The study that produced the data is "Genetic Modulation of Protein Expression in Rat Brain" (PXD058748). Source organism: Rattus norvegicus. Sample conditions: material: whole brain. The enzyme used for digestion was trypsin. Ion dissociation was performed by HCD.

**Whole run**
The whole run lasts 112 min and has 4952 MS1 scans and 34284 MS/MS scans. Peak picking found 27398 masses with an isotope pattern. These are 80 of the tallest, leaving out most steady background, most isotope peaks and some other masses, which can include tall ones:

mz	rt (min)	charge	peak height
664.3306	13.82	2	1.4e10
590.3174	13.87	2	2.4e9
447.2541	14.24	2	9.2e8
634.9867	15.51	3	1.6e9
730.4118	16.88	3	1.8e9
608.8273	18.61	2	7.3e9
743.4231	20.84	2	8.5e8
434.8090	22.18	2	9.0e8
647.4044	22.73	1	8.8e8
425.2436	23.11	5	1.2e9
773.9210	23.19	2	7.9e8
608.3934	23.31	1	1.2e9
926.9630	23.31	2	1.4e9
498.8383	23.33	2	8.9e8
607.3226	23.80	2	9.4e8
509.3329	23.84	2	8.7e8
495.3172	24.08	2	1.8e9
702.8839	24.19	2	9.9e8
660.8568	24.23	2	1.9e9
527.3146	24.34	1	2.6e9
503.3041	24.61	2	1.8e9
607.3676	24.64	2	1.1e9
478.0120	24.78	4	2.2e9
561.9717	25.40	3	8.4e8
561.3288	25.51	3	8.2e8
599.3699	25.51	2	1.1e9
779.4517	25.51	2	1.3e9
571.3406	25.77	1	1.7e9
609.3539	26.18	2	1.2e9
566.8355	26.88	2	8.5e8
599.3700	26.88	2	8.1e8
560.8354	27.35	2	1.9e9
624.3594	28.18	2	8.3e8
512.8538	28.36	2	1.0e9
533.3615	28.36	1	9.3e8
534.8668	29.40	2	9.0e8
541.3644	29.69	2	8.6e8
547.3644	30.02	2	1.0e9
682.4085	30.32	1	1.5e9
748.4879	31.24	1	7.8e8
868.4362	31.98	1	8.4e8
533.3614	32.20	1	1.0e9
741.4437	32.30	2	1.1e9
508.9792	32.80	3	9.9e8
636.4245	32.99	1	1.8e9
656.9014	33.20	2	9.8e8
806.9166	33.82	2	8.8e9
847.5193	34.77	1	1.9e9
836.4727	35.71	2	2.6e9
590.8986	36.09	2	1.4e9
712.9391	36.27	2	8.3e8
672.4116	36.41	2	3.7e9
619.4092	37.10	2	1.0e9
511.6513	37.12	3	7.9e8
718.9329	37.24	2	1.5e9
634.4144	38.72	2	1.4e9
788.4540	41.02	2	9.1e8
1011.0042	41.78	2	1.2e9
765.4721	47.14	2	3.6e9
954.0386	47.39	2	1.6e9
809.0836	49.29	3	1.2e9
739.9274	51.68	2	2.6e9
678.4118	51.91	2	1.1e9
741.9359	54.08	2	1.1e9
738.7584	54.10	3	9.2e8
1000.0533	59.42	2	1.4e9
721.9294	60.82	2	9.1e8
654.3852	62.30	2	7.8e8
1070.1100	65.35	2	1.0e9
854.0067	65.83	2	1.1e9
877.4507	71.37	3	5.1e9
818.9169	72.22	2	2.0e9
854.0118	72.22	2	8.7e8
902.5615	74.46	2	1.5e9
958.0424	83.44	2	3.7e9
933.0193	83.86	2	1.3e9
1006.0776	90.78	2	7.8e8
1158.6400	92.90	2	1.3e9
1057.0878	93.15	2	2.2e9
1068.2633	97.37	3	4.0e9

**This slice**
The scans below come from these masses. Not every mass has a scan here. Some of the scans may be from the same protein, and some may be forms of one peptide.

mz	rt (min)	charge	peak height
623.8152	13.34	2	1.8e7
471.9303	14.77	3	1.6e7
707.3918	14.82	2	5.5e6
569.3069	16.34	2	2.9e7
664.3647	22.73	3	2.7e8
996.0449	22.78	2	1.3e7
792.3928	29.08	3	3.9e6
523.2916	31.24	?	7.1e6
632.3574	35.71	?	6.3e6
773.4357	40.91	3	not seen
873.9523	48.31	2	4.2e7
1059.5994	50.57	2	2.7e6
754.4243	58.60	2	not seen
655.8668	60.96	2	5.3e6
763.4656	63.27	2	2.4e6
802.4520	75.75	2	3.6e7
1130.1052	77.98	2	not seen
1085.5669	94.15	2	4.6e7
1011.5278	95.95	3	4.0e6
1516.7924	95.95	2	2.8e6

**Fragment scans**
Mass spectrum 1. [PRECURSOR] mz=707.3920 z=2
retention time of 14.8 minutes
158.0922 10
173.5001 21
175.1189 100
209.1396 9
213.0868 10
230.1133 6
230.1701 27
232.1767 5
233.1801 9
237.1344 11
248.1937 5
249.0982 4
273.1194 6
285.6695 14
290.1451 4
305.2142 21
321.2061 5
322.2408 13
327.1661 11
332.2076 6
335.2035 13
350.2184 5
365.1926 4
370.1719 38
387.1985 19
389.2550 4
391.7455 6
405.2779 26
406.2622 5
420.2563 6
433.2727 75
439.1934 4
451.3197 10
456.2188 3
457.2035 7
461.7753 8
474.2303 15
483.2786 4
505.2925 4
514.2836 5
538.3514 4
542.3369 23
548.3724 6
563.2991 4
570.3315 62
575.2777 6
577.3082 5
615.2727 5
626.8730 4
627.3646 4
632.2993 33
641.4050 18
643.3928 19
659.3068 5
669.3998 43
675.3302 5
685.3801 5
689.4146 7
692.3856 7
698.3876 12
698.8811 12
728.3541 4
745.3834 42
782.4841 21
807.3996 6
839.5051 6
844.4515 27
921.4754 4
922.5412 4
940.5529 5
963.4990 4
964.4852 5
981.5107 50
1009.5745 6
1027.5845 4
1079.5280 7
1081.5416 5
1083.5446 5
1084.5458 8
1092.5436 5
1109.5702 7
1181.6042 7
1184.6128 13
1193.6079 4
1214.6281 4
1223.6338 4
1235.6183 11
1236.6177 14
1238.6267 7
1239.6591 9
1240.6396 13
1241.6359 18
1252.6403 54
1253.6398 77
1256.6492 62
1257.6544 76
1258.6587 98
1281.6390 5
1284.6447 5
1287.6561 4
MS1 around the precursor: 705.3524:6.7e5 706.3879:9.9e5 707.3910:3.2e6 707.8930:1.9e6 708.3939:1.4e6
Candidate peptides:
1. [+304.2071]-QHVLGTSPDR, 99%
From: Protein THEM6 (Them6, Q5XIE1)
Peak assignments: y1-NH3 = 158.09, y1 = 175.12, int. HV-CO = 209.14, int. PD = 213.09, int. HV = 237.13, y2-NH3 = 273.12, y2 = 290.15, cleaved tag = 305.21, int. HVL = 350.22, y3-NH3 = 370.17, y3 = 387.20, a1 = 405.28, b5^2+ = 420.26, b1 = 433.27, y4-H2O = 456.22, y4-NH3 = 457.20, b6-H2O^2+ = 461.78, y4 = 474.23, b7-H2O^2+ = 505.29, a2 = 542.34, b2 = 570.33, y5 = 575.28, y6-NH3 = 615.27, y6 = 632.30, a3 = 641.41, b3 = 669.40, p-H2O^2+ = 698.39, p-NH3^2+ = 698.88, y7-NH3 = 728.35, y7 = 745.38, b4 = 782.48, b5 = 839.51, y8 = 844.45, b6-H2O = 922.54, b6 = 940.55, y9-H2O = 963.50, y9-NH3 = 964.49, y9 = 981.51, b7-H2O = 1009.57, b7 = 1027.58, b9 = 1239.66

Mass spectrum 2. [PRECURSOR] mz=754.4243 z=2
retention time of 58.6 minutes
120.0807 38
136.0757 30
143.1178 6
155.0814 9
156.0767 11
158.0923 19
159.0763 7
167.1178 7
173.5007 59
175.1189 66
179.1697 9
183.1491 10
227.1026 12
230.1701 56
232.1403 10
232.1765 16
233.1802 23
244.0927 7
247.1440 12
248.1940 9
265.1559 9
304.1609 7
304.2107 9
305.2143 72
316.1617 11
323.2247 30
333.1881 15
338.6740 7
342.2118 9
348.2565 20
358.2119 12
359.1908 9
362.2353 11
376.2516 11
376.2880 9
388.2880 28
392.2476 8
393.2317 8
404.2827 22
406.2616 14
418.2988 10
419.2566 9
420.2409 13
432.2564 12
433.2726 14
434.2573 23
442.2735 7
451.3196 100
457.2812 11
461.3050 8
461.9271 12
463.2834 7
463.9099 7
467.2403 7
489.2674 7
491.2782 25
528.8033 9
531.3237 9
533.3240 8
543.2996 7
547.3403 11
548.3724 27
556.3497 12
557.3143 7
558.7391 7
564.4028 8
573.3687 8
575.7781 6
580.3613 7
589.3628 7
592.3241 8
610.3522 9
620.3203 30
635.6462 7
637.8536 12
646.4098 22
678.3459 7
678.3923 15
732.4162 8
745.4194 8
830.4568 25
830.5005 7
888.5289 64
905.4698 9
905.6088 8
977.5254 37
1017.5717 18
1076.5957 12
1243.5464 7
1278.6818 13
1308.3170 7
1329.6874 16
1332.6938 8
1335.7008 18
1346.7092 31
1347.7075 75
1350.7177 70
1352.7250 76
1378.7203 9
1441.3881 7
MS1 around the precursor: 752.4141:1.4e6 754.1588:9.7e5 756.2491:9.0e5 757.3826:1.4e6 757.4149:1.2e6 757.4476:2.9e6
Candidate peptides:
1. [+304.2071]-GEEPIFVVTGR, 99%
From: Mex-3 RNA binding family member C (Mex3c, D4A2R5)
Peak assignments: immonium F = 120.08, y1-NH3 = 158.09, y1 = 175.12, y2 = 232.14, cleaved tag = 305.21, y3-NH3 = 316.16, y3 = 333.19, int. PIF = 358.21, b1 = 362.24, y4 = 432.26, int. PIFV = 457.28, a2 = 463.28, b2 = 491.28, y5 = 531.32, int. PIFVV = 556.35, a3 = 592.32, b3 = 620.32, y6 = 678.39, p-H2O^2+ = 745.42, b5 = 830.46, y8 = 888.53, b6 = 977.53, y9 = 1017.57, b7 = 1076.60

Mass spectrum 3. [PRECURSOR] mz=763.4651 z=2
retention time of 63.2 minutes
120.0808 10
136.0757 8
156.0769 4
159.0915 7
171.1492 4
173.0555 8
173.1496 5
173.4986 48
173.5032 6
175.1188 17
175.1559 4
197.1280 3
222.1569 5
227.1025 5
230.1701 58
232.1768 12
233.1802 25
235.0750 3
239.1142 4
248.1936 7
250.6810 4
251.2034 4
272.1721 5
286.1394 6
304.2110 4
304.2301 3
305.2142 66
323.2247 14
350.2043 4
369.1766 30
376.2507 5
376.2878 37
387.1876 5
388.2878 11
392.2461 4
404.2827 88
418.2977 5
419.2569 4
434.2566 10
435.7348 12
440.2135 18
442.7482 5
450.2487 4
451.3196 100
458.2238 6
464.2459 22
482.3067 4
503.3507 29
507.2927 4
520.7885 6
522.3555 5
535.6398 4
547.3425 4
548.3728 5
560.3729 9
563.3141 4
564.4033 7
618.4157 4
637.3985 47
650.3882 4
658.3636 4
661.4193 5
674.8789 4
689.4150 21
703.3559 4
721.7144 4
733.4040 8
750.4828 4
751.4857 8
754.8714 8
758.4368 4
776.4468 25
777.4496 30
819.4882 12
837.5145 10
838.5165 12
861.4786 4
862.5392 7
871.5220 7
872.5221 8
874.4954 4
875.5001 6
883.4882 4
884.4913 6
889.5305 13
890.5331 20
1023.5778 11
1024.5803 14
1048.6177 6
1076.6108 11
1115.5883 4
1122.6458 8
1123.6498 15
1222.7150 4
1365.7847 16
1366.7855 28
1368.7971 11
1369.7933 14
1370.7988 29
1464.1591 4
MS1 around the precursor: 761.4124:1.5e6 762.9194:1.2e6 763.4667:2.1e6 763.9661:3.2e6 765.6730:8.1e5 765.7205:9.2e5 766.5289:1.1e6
Candidate peptides:
1. [+304.2071]-VVGESIWK[+304.2071], 99%
From: Sortilin-related receptor (Sorl1, P0DSP1)
Peak assignments: immonium W = 159.09, int. VGE = 286.14, cleaved tag = 305.21, a1 = 376.29, int. GESI = 387.19, b1 = 404.28, y4^2+ = 419.26, y1 = 451.32, b2 = 503.35, b3 = 560.37, y2 = 637.40, a4 = 661.42, b4 = 689.42, y3 = 750.48, b5-H2O = 758.44, b5 = 776.45, y4 = 837.51, b6-H2O = 871.52, b6 = 889.53, y6 = 1023.58, y6 13C = 1024.58, y7 = 1122.65

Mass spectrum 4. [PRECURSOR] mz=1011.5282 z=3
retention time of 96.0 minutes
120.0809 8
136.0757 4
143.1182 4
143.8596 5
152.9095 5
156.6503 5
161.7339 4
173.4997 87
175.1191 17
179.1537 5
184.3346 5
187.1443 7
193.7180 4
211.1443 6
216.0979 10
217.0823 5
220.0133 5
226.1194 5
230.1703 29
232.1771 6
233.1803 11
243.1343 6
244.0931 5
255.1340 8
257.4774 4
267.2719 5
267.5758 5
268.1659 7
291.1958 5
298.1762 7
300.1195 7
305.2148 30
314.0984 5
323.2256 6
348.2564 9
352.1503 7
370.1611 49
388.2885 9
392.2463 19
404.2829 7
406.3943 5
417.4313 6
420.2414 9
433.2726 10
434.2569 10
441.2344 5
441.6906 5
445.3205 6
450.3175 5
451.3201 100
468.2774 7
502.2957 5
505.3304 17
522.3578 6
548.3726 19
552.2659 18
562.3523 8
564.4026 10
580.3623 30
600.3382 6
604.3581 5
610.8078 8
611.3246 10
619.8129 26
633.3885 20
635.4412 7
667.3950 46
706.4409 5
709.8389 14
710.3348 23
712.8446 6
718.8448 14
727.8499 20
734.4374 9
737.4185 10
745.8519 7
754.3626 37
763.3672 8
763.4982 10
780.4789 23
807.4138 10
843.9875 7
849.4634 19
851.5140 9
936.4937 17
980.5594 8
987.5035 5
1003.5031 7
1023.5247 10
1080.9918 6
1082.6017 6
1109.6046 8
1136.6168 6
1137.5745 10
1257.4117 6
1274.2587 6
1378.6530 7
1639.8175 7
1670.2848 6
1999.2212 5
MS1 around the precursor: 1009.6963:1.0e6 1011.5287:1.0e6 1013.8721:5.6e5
Candidate peptides:
1. [+304.2071]-SLQTDSSNTDTALATLEEALSEK[+304.2071], 99%
From: ERC protein 2 (Erc2, Q8K3M6)
Peak assignments: cleaved tag = 305.21, b1 = 392.25, y1 = 451.32, b2 = 505.33, y2-H2O = 562.35, y2 = 580.36, b3 = 633.39, y3 = 667.40, a4 = 706.44, b4 = 734.44, y4 = 780.48, b5 = 849.46, y5 = 851.51, b6 = 936.49, y6 = 980.56, b7 = 1023.52, y7 = 1109.60, b8 = 1137.57

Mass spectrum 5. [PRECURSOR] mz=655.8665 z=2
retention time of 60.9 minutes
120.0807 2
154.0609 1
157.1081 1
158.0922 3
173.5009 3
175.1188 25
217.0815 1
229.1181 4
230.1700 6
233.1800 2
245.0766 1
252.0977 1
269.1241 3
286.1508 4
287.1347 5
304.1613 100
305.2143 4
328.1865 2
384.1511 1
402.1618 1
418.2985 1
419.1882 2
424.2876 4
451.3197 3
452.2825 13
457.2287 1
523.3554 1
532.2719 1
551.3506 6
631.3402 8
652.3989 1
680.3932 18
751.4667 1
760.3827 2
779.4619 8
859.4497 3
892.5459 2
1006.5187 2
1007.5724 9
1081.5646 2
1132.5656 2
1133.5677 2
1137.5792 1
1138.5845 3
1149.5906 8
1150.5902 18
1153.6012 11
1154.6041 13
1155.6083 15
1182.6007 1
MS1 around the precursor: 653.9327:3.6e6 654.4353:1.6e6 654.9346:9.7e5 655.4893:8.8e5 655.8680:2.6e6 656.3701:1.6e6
Candidate peptides:
1. [+304.2071]-FVEVLDER, 99%
From: Small G protein signaling modulator 3 (Sgsm3, Q6P6R7)
Peak assignments: immonium F = 120.08, y1-H2O = 157.11, y1-NH3 = 158.09, y1 = 175.12, int. DE-CO = 217.08, int. VE = 229.12, int. DE = 245.08, y2-H2O = 286.15, y2-NH3 = 287.13, y2 = 304.16, cleaved tag = 305.21, int. VEV = 328.19, y3-NH3 = 402.16, y3 = 419.19, a1 = 424.29, b1 = 452.28, int. EVLD = 457.23, a2 = 523.36, y4 = 532.27, b2 = 551.35, y5 = 631.34, a3 = 652.40, b3 = 680.39, a4 = 751.47, y6 = 760.38, b4 = 779.46, y7 = 859.45, b5 = 892.55, b6 = 1007.57

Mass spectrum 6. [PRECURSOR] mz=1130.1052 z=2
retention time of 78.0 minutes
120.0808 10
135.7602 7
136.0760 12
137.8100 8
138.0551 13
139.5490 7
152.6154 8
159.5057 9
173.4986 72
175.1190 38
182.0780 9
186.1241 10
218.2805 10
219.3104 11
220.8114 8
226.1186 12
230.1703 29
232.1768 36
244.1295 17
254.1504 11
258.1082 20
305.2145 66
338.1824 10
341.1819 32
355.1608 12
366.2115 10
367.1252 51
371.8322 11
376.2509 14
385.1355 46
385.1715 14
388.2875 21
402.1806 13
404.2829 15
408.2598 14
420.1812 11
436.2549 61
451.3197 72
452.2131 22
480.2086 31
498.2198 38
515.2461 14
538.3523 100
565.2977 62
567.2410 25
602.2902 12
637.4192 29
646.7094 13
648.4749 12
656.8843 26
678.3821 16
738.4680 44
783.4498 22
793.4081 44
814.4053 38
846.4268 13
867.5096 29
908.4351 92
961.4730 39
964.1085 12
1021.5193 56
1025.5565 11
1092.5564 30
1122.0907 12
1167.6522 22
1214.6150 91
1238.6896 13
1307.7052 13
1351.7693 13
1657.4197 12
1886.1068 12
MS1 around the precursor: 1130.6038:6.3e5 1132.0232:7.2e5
Candidate peptides:
1. [+304.2071]-MEIDDLASNVETVSK[+304.2071], 99%
From: Myosin-2 (Myh2, G3V6E1)
Peak assignments: cleaved tag = 305.21, a1 = 408.26, b1 = 436.25, y1 = 451.32, y2 = 538.35, b2 = 565.30, y3 = 637.42, b3 = 678.38, y4 = 738.47, b4 = 793.41, y5 = 867.51, b5 = 908.44, b6 = 1021.52, b7 = 1092.56, y8 = 1167.65, y9 = 1238.69, y10 = 1351.77

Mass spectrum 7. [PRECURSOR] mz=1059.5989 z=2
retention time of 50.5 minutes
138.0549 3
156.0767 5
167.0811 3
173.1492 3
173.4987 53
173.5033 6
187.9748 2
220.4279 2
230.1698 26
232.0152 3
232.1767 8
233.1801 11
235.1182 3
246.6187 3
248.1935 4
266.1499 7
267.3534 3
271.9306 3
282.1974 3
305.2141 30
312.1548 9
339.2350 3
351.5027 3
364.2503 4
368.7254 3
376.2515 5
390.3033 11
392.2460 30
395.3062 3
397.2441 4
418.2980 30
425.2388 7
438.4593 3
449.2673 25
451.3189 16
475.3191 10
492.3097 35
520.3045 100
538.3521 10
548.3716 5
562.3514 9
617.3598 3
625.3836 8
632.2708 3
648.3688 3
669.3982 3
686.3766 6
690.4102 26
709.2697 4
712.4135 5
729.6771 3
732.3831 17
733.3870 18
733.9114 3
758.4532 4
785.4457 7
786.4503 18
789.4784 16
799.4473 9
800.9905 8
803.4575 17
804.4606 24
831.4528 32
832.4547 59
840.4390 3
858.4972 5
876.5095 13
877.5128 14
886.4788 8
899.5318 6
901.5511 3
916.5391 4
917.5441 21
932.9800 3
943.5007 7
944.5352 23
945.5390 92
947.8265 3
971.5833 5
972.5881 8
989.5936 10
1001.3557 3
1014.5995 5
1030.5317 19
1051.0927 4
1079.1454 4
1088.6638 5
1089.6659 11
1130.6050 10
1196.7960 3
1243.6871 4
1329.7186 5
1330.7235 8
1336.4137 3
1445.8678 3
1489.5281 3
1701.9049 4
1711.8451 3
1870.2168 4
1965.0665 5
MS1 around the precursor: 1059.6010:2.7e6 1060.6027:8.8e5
Candidate peptides:
1. [+304.2071]-LGSQVSLVSGSSSSSK[+304.2071], 99%
From: WW and C2 domain containing 1 (Wwc1, A0ABK0L144)
Peak assignments: cleaved tag = 305.21, a1 = 390.30, b1 = 418.30, y1 = 451.32, b2 = 475.32, y2 = 538.35, b3 = 562.35, y3 = 625.38, b4 = 690.41, y4 = 712.41, b5 = 789.48, y5 = 799.45, b6-H2O = 858.50, b6 = 876.51, b6 13C = 877.51, y6 = 886.48, y7 = 943.50, b7-H2O = 971.58, b7 = 989.59, y8 = 1030.53, p-NH3^2+ = 1051.09, b8 = 1088.66, y11 = 1329.72, y11 13C = 1330.72

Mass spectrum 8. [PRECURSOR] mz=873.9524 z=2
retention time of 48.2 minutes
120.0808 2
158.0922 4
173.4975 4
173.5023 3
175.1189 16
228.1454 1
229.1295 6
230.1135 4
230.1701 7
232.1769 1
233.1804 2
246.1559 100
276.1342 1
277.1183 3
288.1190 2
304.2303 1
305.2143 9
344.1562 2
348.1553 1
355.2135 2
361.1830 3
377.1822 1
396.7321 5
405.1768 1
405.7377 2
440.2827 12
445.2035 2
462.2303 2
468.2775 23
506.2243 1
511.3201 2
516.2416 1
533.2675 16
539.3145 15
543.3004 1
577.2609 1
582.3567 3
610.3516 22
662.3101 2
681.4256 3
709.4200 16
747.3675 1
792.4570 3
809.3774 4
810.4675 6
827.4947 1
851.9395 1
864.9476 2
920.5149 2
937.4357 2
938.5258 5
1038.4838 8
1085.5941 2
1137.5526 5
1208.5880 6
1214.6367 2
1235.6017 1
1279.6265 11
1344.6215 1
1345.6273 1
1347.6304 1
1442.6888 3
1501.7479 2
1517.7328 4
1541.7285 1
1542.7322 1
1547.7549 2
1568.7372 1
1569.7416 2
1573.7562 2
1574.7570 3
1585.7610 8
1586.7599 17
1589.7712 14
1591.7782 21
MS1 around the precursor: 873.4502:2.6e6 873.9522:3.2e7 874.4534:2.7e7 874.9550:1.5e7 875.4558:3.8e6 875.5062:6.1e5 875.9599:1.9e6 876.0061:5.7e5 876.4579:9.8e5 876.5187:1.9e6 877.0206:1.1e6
Candidate peptides:
1. [+304.2071]-YAAVTQFEATDAR, 99%
From: Aminopeptidase (Npepps, F1M9V7)
Peak assignments: immonium F = 120.08, y1-NH3 = 158.09, y1 = 175.12, y2-H2O = 228.15, y2-NH3 = 229.13, int. TQ = 230.11, y2 = 246.16, int. QF = 276.13, int. FE = 277.12, int. ATD = 288.12, cleaved tag = 305.21, y3-NH3 = 344.16, int. FEA = 348.16, y3 = 361.18, int. TQF = 377.18, int. QFE = 405.18, a1 = 440.28, y4-NH3 = 445.20, y4 = 462.23, b1 = 468.28, int. TQFE = 506.22, a2 = 511.32, y5-NH3 = 516.24, y5 = 533.27, b2 = 539.31, a3 = 582.36, b3 = 610.35, y6 = 662.31, a4 = 681.43, b4 = 709.42, b5-H2O = 792.46, y7 = 809.38, b5 = 810.47, p-H2O^2+ = 864.95, b6-H2O = 920.51, y8 = 937.44, b6 = 938.53, y9 = 1038.48, b7 = 1085.59, y10 = 1137.55, y11 = 1208.59, b8 = 1214.64, y12 = 1279.63, b11 = 1501.75

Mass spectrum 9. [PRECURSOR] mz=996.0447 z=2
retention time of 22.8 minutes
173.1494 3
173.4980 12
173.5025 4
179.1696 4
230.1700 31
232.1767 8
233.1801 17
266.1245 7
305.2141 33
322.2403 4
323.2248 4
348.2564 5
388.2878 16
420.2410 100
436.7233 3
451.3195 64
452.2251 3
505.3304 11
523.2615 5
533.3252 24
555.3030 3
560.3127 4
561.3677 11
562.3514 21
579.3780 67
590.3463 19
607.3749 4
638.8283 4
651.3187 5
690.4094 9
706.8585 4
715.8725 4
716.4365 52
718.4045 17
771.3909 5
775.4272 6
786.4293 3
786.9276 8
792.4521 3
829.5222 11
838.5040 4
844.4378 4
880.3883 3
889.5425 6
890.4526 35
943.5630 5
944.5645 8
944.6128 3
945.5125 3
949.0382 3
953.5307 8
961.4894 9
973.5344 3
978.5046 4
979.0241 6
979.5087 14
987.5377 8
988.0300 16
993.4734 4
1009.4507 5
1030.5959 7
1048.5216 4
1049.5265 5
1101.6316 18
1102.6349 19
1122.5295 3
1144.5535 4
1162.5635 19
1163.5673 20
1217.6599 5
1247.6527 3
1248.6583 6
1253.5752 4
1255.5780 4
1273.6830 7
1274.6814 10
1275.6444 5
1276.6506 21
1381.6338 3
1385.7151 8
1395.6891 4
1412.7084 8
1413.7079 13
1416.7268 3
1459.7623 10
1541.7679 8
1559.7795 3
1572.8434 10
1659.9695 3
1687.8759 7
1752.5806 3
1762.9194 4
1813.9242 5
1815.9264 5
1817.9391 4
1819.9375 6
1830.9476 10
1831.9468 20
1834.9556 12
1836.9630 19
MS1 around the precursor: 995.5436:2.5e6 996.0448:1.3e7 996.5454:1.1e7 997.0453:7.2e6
Candidate peptides:
1. [+304.2071]-DIGQGDASNLHQK[+304.2071], 99%
From: Large neutral amino acids transporter small subunit 1 (Slc7a5, Q63016)
Peak assignments: int. HQ = 266.12, cleaved tag = 305.21, b1 = 420.24, y1 = 451.32, int. SNLH = 452.23, a2 = 505.33, b2 = 533.33, y2-H2O = 561.37, a3 = 562.35, y2 = 579.38, b3 = 590.35, a4 = 690.41, b11^2+ = 706.86, y3 = 716.44, b4 = 718.40, b5 = 775.43, y12^2+ = 786.43, y4 = 829.52, b6 = 890.45, y5 = 943.56, b7 = 961.49, p-NH3^2+ = 987.54, y6 = 1030.60, b8 = 1048.52, y7 = 1101.63, y7 13C = 1102.63, b9-H2O = 1144.55, b9 = 1162.56, b9 13C = 1163.57, a10 = 1247.65, y9 = 1273.68, y9 13C = 1274.68, b10 = 1275.64, b11-NH3 = 1395.69, b11 = 1412.71, b11 13C = 1413.71

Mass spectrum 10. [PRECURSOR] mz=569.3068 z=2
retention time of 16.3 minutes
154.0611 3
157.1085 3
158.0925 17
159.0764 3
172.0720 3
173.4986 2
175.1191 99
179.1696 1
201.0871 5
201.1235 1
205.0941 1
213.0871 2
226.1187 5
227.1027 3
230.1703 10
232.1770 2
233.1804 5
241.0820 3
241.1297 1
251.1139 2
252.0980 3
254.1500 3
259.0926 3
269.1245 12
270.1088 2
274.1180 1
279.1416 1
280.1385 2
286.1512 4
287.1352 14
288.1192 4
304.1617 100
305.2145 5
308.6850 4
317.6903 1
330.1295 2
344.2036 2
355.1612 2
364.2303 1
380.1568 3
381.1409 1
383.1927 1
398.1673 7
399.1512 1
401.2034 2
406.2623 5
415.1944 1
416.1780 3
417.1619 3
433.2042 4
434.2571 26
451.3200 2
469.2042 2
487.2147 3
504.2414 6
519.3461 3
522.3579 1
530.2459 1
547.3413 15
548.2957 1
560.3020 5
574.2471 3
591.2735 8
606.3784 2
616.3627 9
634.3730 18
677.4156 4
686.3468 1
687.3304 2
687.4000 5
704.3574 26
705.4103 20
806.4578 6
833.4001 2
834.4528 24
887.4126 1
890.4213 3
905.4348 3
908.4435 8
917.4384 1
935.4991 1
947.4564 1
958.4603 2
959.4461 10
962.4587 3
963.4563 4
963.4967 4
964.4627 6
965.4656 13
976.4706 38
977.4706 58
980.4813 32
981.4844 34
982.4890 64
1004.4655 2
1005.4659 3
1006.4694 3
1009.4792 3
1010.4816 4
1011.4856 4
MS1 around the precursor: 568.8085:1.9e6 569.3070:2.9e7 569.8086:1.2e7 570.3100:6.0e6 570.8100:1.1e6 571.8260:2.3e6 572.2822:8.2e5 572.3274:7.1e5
Candidate peptides:
1. [+304.2071]-ELSAEER, 25%
Peak assignments: y1-H2O = 157.11, y1-NH3 = 158.09, int. SA = 159.08, y1 = 175.12, int. AE = 201.09, int. LS = 201.12, int. EE-H2O = 241.08, int. EE = 259.09, int. SAE-H2O = 270.11, y2-H2O = 286.15, y2-NH3 = 287.14, int. SAE = 288.12, y2 = 304.16, cleaved tag = 305.21, int. AEE = 330.13, int. LSAE = 401.20, a1 = 406.26, y3-H2O = 415.19, y3-NH3 = 416.18, int. SAEE = 417.16, y3 = 433.20, b1 = 434.26, y4-NH3 = 487.21, y4 = 504.24, a2 = 519.35, b2 = 547.34, p-H2O^2+ = 560.30, y5-NH3 = 574.25, y5 = 591.27, a3 = 606.38, b3-H2O = 616.36, b3 = 634.37, a4 = 677.42, y6-H2O = 686.35, y6-NH3 = 687.33, b4-H2O = 687.40, y6 = 704.36, b4 = 705.41, a5 = 806.46, b5 = 834.45, a6 = 935.50, b6 = 963.50

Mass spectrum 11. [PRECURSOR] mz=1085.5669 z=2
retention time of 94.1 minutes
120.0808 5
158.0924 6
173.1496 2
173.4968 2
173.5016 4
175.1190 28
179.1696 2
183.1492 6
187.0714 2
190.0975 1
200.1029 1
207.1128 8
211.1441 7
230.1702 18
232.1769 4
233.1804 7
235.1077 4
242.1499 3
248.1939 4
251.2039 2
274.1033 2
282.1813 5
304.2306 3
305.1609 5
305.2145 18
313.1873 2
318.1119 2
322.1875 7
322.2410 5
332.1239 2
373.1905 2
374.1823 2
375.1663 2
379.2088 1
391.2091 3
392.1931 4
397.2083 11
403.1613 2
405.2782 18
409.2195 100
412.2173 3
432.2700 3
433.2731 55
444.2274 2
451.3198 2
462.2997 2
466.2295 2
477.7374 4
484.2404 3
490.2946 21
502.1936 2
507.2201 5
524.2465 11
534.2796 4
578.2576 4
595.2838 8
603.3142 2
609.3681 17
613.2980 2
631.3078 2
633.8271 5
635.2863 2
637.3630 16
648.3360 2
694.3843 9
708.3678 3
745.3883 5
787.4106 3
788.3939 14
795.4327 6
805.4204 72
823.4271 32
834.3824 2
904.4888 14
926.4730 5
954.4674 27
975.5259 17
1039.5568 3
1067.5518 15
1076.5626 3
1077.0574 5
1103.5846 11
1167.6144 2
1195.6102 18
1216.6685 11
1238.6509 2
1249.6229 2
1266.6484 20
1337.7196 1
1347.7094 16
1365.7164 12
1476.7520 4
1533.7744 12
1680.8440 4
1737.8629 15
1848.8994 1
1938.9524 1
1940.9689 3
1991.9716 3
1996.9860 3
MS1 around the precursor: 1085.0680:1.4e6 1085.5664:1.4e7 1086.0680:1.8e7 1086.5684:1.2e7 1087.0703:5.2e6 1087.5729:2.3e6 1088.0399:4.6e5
Candidate peptides:
1. [+304.2071]-QGFGEMLQAVPLADSFR, 99%
From: DNA repair nuclease/redox regulator APEX1 (Apex1, P43138)
Peak assignments: immonium F = 120.08, y1-NH3 = 158.09, y1 = 175.12, int. PL-CO = 183.15, int. GE = 187.07, int. QA = 200.10, int. SF-CO = 207.11, int. PL = 211.14, int. SF = 235.11, int. LQ = 242.15, int. ADS = 274.10, int. PLA = 282.18, y2-NH3 = 305.16, cleaved tag = 305.21, int. LQA = 313.19, int. GEM = 318.11, y2 = 322.19, int. MLQ = 373.19, y3-H2O = 391.21, y3-NH3 = 392.19, int. PLAD = 397.21, a1 = 405.28, y3 = 409.22, b1 = 433.27, int. MLQA = 444.23, a2 = 462.30, int. PLADS = 484.24, b2 = 490.29, y4-NH3 = 507.22, y4 = 524.25, y5-NH3 = 578.26, y5 = 595.28, a3 = 609.37, int. PLADSF = 631.31, b3 = 637.36, b4 = 694.38, y6 = 708.37, y7-H2O = 787.41, y7-NH3 = 788.39, a5 = 795.43, y7 = 805.42, b5 = 823.43, y8 = 904.49, a6 = 926.47, b6 = 954.47, y9 = 975.53, a7 = 1039.56, b7 = 1067.55, p-H2O^2+ = 1076.56, p-NH3^2+ = 1077.06, y10 = 1103.58, a8 = 1167.61, b8 = 1195.61, y11 = 1216.67, a9 = 1238.65, b9-NH3 = 1249.62, b9 = 1266.65, a10 = 1337.72, y12 = 1347.71, b10 = 1365.72, y13 = 1476.75, y14 = 1533.77, y15 = 1680.84, y16 = 1737.86

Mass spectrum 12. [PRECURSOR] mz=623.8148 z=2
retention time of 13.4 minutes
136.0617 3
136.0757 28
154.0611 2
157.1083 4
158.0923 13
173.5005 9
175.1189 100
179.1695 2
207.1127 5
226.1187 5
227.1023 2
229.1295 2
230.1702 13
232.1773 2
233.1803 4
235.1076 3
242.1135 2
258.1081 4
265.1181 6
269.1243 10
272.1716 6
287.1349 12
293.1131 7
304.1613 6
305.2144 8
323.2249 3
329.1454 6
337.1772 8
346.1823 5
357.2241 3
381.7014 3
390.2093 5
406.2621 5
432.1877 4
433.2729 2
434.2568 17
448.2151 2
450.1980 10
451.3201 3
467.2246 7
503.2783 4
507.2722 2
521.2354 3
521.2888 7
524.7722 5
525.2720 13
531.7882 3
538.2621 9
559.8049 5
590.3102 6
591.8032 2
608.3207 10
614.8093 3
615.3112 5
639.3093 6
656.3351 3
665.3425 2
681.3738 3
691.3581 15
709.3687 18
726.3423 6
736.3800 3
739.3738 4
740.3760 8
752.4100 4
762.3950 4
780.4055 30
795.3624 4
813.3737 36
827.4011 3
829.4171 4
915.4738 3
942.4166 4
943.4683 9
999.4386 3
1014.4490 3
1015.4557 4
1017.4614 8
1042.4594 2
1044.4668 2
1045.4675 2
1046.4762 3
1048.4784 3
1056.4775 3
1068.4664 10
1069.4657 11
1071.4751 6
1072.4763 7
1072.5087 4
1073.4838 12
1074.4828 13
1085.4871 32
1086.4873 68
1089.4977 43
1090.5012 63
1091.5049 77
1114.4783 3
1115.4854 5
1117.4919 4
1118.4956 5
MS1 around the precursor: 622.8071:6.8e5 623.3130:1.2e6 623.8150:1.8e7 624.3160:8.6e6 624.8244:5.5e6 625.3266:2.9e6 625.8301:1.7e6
Candidate peptides:
1. [+304.2071]-ESSTAYER, 99%
From: SKI3 subunit of superkiller complex (Skic3, D3ZL50)
Peak assignments: immonium Y = 136.08, y1-H2O = 157.11, y1-NH3 = 158.09, y1 = 175.12, y2-NH3 = 287.13, y2 = 304.16, cleaved tag = 305.21, a1 = 406.26, b1 = 434.26, y3-NH3 = 450.20, y3 = 467.22, b2-H2O = 503.28, y4-NH3 = 521.24, b2 = 521.29, y4 = 538.26, b3-H2O = 590.31, b3 = 608.32, p-H2O^2+ = 614.81, p-H2O^2+ 13C = 615.31, y5 = 639.31, a4 = 681.37, b4-H2O = 691.36, b4 = 709.37, y6 = 726.34, a5 = 752.41, b5-H2O = 762.40, b5 = 780.41, y7-H2O = 795.36, y7 = 813.37, a6 = 915.47, b6 = 943.47, b7 = 1072.51

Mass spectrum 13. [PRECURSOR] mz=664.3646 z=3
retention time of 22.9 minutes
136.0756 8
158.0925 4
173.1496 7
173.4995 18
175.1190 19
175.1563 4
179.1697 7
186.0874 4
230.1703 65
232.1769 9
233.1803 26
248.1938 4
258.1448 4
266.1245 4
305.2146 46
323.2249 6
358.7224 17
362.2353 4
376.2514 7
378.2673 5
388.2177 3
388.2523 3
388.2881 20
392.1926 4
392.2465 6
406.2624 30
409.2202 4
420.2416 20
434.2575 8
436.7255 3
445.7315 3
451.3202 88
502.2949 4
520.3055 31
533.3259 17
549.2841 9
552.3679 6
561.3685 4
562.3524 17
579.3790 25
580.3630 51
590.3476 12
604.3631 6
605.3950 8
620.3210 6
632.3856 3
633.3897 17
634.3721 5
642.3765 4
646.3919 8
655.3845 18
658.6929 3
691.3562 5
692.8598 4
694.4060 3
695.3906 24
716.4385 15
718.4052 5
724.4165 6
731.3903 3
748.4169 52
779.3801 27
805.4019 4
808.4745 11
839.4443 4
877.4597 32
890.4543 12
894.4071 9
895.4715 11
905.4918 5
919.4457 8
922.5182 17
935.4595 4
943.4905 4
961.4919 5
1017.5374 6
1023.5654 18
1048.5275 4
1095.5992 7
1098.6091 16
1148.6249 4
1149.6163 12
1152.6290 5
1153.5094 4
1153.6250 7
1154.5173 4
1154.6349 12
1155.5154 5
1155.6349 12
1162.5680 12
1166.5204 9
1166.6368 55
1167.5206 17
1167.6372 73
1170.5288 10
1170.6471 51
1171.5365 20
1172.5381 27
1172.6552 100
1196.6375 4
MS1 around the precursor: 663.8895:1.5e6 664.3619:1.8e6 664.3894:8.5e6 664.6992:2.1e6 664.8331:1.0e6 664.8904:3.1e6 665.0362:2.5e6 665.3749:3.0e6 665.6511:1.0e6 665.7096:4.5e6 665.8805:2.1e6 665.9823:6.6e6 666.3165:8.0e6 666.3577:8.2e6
Same neutral mass as scan 9, at another charge and at about the same time. The peaks in common include scan 9's b4, b6, b7, b8, b9, y1, y2 and y3.
Candidate peptides:
1. [+304.2071]-DIGQGDASNLHQK[+304.2071], 99%
From: Large neutral amino acids transporter small subunit 1 (Slc7a5, Q63016)
Peak assignments: cleaved tag = 305.21, y3^2+ = 358.72, a1 = 392.25, b1 = 420.24, y1 = 451.32, b2 = 533.33, y2-H2O = 561.37, a3 = 562.35, y2 = 579.38, b3 = 590.35, p-NH3^3+ = 658.69, y10-NH3^2+ = 692.86, y3 = 716.44, b4 = 718.41, b6 = 890.45, b7 = 961.49, b8 = 1048.53, b9 = 1162.57

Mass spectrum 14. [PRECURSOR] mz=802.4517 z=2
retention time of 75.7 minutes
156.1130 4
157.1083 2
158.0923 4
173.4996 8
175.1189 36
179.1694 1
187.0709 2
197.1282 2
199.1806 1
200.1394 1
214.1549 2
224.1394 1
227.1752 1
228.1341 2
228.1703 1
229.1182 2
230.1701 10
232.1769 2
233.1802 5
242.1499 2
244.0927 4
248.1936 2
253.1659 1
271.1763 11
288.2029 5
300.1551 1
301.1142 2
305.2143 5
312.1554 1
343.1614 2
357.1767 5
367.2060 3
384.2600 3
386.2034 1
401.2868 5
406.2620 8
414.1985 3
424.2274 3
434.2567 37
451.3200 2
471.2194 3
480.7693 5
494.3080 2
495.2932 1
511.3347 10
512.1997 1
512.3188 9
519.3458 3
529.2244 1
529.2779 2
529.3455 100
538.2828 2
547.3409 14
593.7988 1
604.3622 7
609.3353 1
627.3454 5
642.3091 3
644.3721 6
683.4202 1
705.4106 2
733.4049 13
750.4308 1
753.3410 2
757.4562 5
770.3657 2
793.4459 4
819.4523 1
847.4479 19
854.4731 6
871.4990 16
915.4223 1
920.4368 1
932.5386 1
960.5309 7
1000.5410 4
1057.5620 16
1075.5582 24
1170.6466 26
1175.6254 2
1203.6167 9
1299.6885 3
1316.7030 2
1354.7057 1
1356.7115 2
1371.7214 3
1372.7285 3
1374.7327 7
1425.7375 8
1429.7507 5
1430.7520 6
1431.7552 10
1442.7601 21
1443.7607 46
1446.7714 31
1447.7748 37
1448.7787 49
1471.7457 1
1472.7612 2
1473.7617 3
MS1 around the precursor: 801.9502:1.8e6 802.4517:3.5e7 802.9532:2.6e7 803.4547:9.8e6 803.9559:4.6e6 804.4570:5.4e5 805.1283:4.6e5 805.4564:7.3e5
Candidate peptides:
1. [+304.2071]-ELGENLDQILR, 99%
From: Importin 9 (Ipo9, D4A857)
Peak assignments: y1-H2O = 157.11, y1-NH3 = 158.09, y1 = 175.12, int. GE = 187.07, int. IL-CO = 199.18, int. NL-CO = 200.14, int. QI-CO = 214.15, int. IL = 227.18, int. NL = 228.13, int. LD = 229.12, int. QI = 242.15, int. EN = 244.09, y2-NH3 = 271.18, y2 = 288.20, int. LGE = 300.16, int. GEN = 301.11, cleaved tag = 305.21, int. NLD = 343.16, int. ENL = 357.18, y3-NH3 = 384.26, y3 = 401.29, a1 = 406.26, int. LGEN = 414.20, b1 = 434.26, int. NLDQ = 471.22, y4-H2O = 511.33, y4-NH3 = 512.32, a2 = 519.35, y4 = 529.35, b2 = 547.34, b3 = 604.36, y5-NH3 = 627.35, y5 = 644.37, a4 = 705.41, b4 = 733.40, y6 = 757.46, p-H2O^2+ = 793.45, a5 = 819.45, b5 = 847.45, y7-NH3 = 854.47, y7 = 871.50, a6 = 932.54, b6 = 960.53, y8 = 1000.54, y9 = 1057.56, b7 = 1075.56, y10 = 1170.65, a8 = 1175.63, b8 = 1203.62, b9 = 1316.70

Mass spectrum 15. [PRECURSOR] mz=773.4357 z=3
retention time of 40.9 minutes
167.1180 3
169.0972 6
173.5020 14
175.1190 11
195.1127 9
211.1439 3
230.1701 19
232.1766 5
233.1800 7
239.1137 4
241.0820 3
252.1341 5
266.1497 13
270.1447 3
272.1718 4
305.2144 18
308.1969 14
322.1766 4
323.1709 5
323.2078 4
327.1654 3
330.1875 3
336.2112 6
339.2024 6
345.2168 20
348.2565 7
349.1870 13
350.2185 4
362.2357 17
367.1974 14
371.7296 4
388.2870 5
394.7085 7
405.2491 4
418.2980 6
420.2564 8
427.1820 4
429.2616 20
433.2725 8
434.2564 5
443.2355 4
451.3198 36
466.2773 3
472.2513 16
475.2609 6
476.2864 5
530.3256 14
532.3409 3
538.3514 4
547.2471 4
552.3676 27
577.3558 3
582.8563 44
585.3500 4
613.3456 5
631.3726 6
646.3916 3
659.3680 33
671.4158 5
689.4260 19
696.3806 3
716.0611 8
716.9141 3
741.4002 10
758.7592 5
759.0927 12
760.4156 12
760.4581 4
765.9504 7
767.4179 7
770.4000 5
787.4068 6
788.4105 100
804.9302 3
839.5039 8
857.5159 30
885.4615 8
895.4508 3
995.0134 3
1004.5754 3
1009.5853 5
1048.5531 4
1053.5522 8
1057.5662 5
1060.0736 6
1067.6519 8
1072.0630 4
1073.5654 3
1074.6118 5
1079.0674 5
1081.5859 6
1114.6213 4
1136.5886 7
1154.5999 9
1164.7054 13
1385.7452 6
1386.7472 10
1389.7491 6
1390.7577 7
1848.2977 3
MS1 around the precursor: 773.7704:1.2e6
Candidate peptides:
1. [+304.2071]-GPAEEPPATPPLPAHTK[+304.2071], 99%
From: Angiomotin-like protein 2 (Amotl2, G3V735)
Peak assignments: int. PP-CO = 167.12, int. PA = 169.10, int. PP = 195.11, int. PL = 211.14, int. HT = 239.11, int. PAT-H2O = 252.13, int. PPA = 266.15, int. PAT = 270.14, cleaved tag = 305.21, int. PPL = 308.20, y3-H2O^2+ = 336.21, y3^2+ = 345.22, b1 = 362.24, int. PPAT = 367.20, y4-H2O^2+ = 371.73, int. PPLP = 405.25, y5-H2O^2+ = 420.26, int. PAEE = 427.18, y5^2+ = 429.26, y1 = 451.32, int. PPLPA = 476.29, b3 = 530.33, y2 = 552.37, y8^2+ = 582.86, int. PPLPAH = 613.35, a4 = 631.37, b4 = 659.37, y3-H2O = 671.42, y3 = 689.43, a5 = 760.42, y4 = 760.46, y12^2+ = 765.95, b5-H2O = 770.40, b5 = 788.41, y5-H2O = 839.50, y5 = 857.52, b6 = 885.46, b8 = 1053.55, y7 = 1067.65, b9-H2O = 1136.59, b9 = 1154.60, y8 = 1164.71

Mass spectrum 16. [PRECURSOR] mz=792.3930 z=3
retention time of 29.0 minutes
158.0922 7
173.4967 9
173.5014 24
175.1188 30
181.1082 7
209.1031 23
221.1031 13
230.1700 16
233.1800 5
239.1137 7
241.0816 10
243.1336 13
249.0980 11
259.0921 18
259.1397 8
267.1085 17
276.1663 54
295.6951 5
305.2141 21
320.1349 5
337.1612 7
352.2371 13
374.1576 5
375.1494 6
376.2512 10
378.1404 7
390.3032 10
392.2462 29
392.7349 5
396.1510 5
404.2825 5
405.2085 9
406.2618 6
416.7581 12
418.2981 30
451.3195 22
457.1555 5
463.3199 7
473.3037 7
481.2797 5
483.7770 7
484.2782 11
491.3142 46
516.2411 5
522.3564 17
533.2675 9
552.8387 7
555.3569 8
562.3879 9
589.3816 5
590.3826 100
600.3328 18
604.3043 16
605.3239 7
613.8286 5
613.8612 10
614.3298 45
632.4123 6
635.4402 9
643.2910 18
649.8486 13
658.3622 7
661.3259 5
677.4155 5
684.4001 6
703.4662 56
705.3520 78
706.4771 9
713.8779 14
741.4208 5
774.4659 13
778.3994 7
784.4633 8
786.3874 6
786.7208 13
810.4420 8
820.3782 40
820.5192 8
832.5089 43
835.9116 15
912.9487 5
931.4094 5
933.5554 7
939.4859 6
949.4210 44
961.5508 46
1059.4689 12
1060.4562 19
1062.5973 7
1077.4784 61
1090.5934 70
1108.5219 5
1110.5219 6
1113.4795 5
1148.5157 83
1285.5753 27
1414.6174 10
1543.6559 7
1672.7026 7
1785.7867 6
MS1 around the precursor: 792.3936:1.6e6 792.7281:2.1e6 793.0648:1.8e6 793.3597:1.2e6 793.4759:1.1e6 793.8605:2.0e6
Candidate peptides:
1. [+304.2071]-SVVLEEEHAQEDTAQETR, 99%
From: Ankyrin repeat and sterile alpha motif domain-containing protein 1B (Anks1b, P0C6S7)
Peak assignments: y1-NH3 = 158.09, y1 = 175.12, int. HA-CO = 181.11, int. HA = 209.10, int. EH-CO = 239.11, int. EE-H2O = 241.08, int. LE = 243.13, int. EH-H2O = 249.10, int. EE = 259.09, y2-NH3 = 259.14, int. EH = 267.11, y2 = 276.17, cleaved tag = 305.21, int. HAQ = 337.16, int. EEH-H2O = 378.14, b1 = 392.25, int. EEH = 396.15, y3 = 405.21, a2 = 463.32, b2-H2O = 473.30, b2 = 491.31, y4-NH3 = 516.24, y4 = 533.27, a3 = 562.39, b3 = 590.38, y5 = 604.30, b8-H2O^2+ = 605.32, b8^2+ = 614.33, y11^2+ = 643.29, b9^2+ = 649.85, b4 = 703.47, y6 = 705.35, b10^2+ = 713.88, b11^2+ = 778.40, p-H2O^3+ = 786.39, p-NH3^3+ = 786.72, y7 = 820.38, b5 = 832.51, b12^2+ = 835.91, b14-H2O^2+ = 912.95, y8-H2O = 931.41, a6 = 933.56, y8 = 949.42, b6 = 961.55, y9-H2O = 1059.47, y9-NH3 = 1060.46, a7 = 1062.60, y9 = 1077.48, b7 = 1090.59, y10 = 1148.52, y11 = 1285.58, y12 = 1414.62, y13 = 1543.66, y14 = 1672.70, y15 = 1785.79

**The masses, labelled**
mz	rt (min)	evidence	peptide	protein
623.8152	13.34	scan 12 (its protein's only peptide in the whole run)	[+304.2071]-ESSTAYER	Skic3 (rests on one peptide)
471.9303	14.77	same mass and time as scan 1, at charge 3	[+304.2071]-QHVLGTSPDR	Them6
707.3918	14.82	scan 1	[+304.2071]-QHVLGTSPDR	Them6
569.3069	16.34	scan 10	[+304.2071]-ELSAEER (only a guess)	-
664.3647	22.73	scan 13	[+304.2071]-DIGQGDASNLHQK[+304.2071]	Slc7a5
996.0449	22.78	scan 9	[+304.2071]-DIGQGDASNLHQK[+304.2071]	Slc7a5
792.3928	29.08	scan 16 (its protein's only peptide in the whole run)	[+304.2071]-SVVLEEEHAQEDTAQETR	Anks1b (rests on one peptide)
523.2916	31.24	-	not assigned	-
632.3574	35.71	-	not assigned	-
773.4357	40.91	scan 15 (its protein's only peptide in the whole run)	[+304.2071]-GPAEEPPATPPLPAHTK[+304.2071]	Amotl2 (rests on one peptide)
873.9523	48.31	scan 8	[+304.2071]-YAAVTQFEATDAR	Npepps
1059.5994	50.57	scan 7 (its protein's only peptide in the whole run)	[+304.2071]-LGSQVSLVSGSSSSSK[+304.2071]	Wwc1 (rests on one peptide)
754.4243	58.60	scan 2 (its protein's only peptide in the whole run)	[+304.2071]-GEEPIFVVTGR	Mex3c (rests on one peptide)
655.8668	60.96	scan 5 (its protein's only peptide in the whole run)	[+304.2071]-FVEVLDER	Sgsm3 (rests on one peptide)
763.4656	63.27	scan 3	[+304.2071]-VVGESIWK[+304.2071]	Sorl1
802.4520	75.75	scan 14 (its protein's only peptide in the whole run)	[+304.2071]-ELGENLDQILR	Ipo9 (rests on one peptide)
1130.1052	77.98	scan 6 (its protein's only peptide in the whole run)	[+304.2071]-MEIDDLASNVETVSK[+304.2071]	Myh2 (rests on one peptide)
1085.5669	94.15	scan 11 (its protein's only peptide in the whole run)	[+304.2071]-QGFGEMLQAVPLADSFR	Apex1 (rests on one peptide)
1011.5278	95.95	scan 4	[+304.2071]-SLQTDSSNTDTALATLEEALSEK[+304.2071]	Erc2
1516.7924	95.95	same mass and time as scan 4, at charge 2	[+304.2071]-SLQTDSSNTDTALATLEEALSEK[+304.2071]	Erc2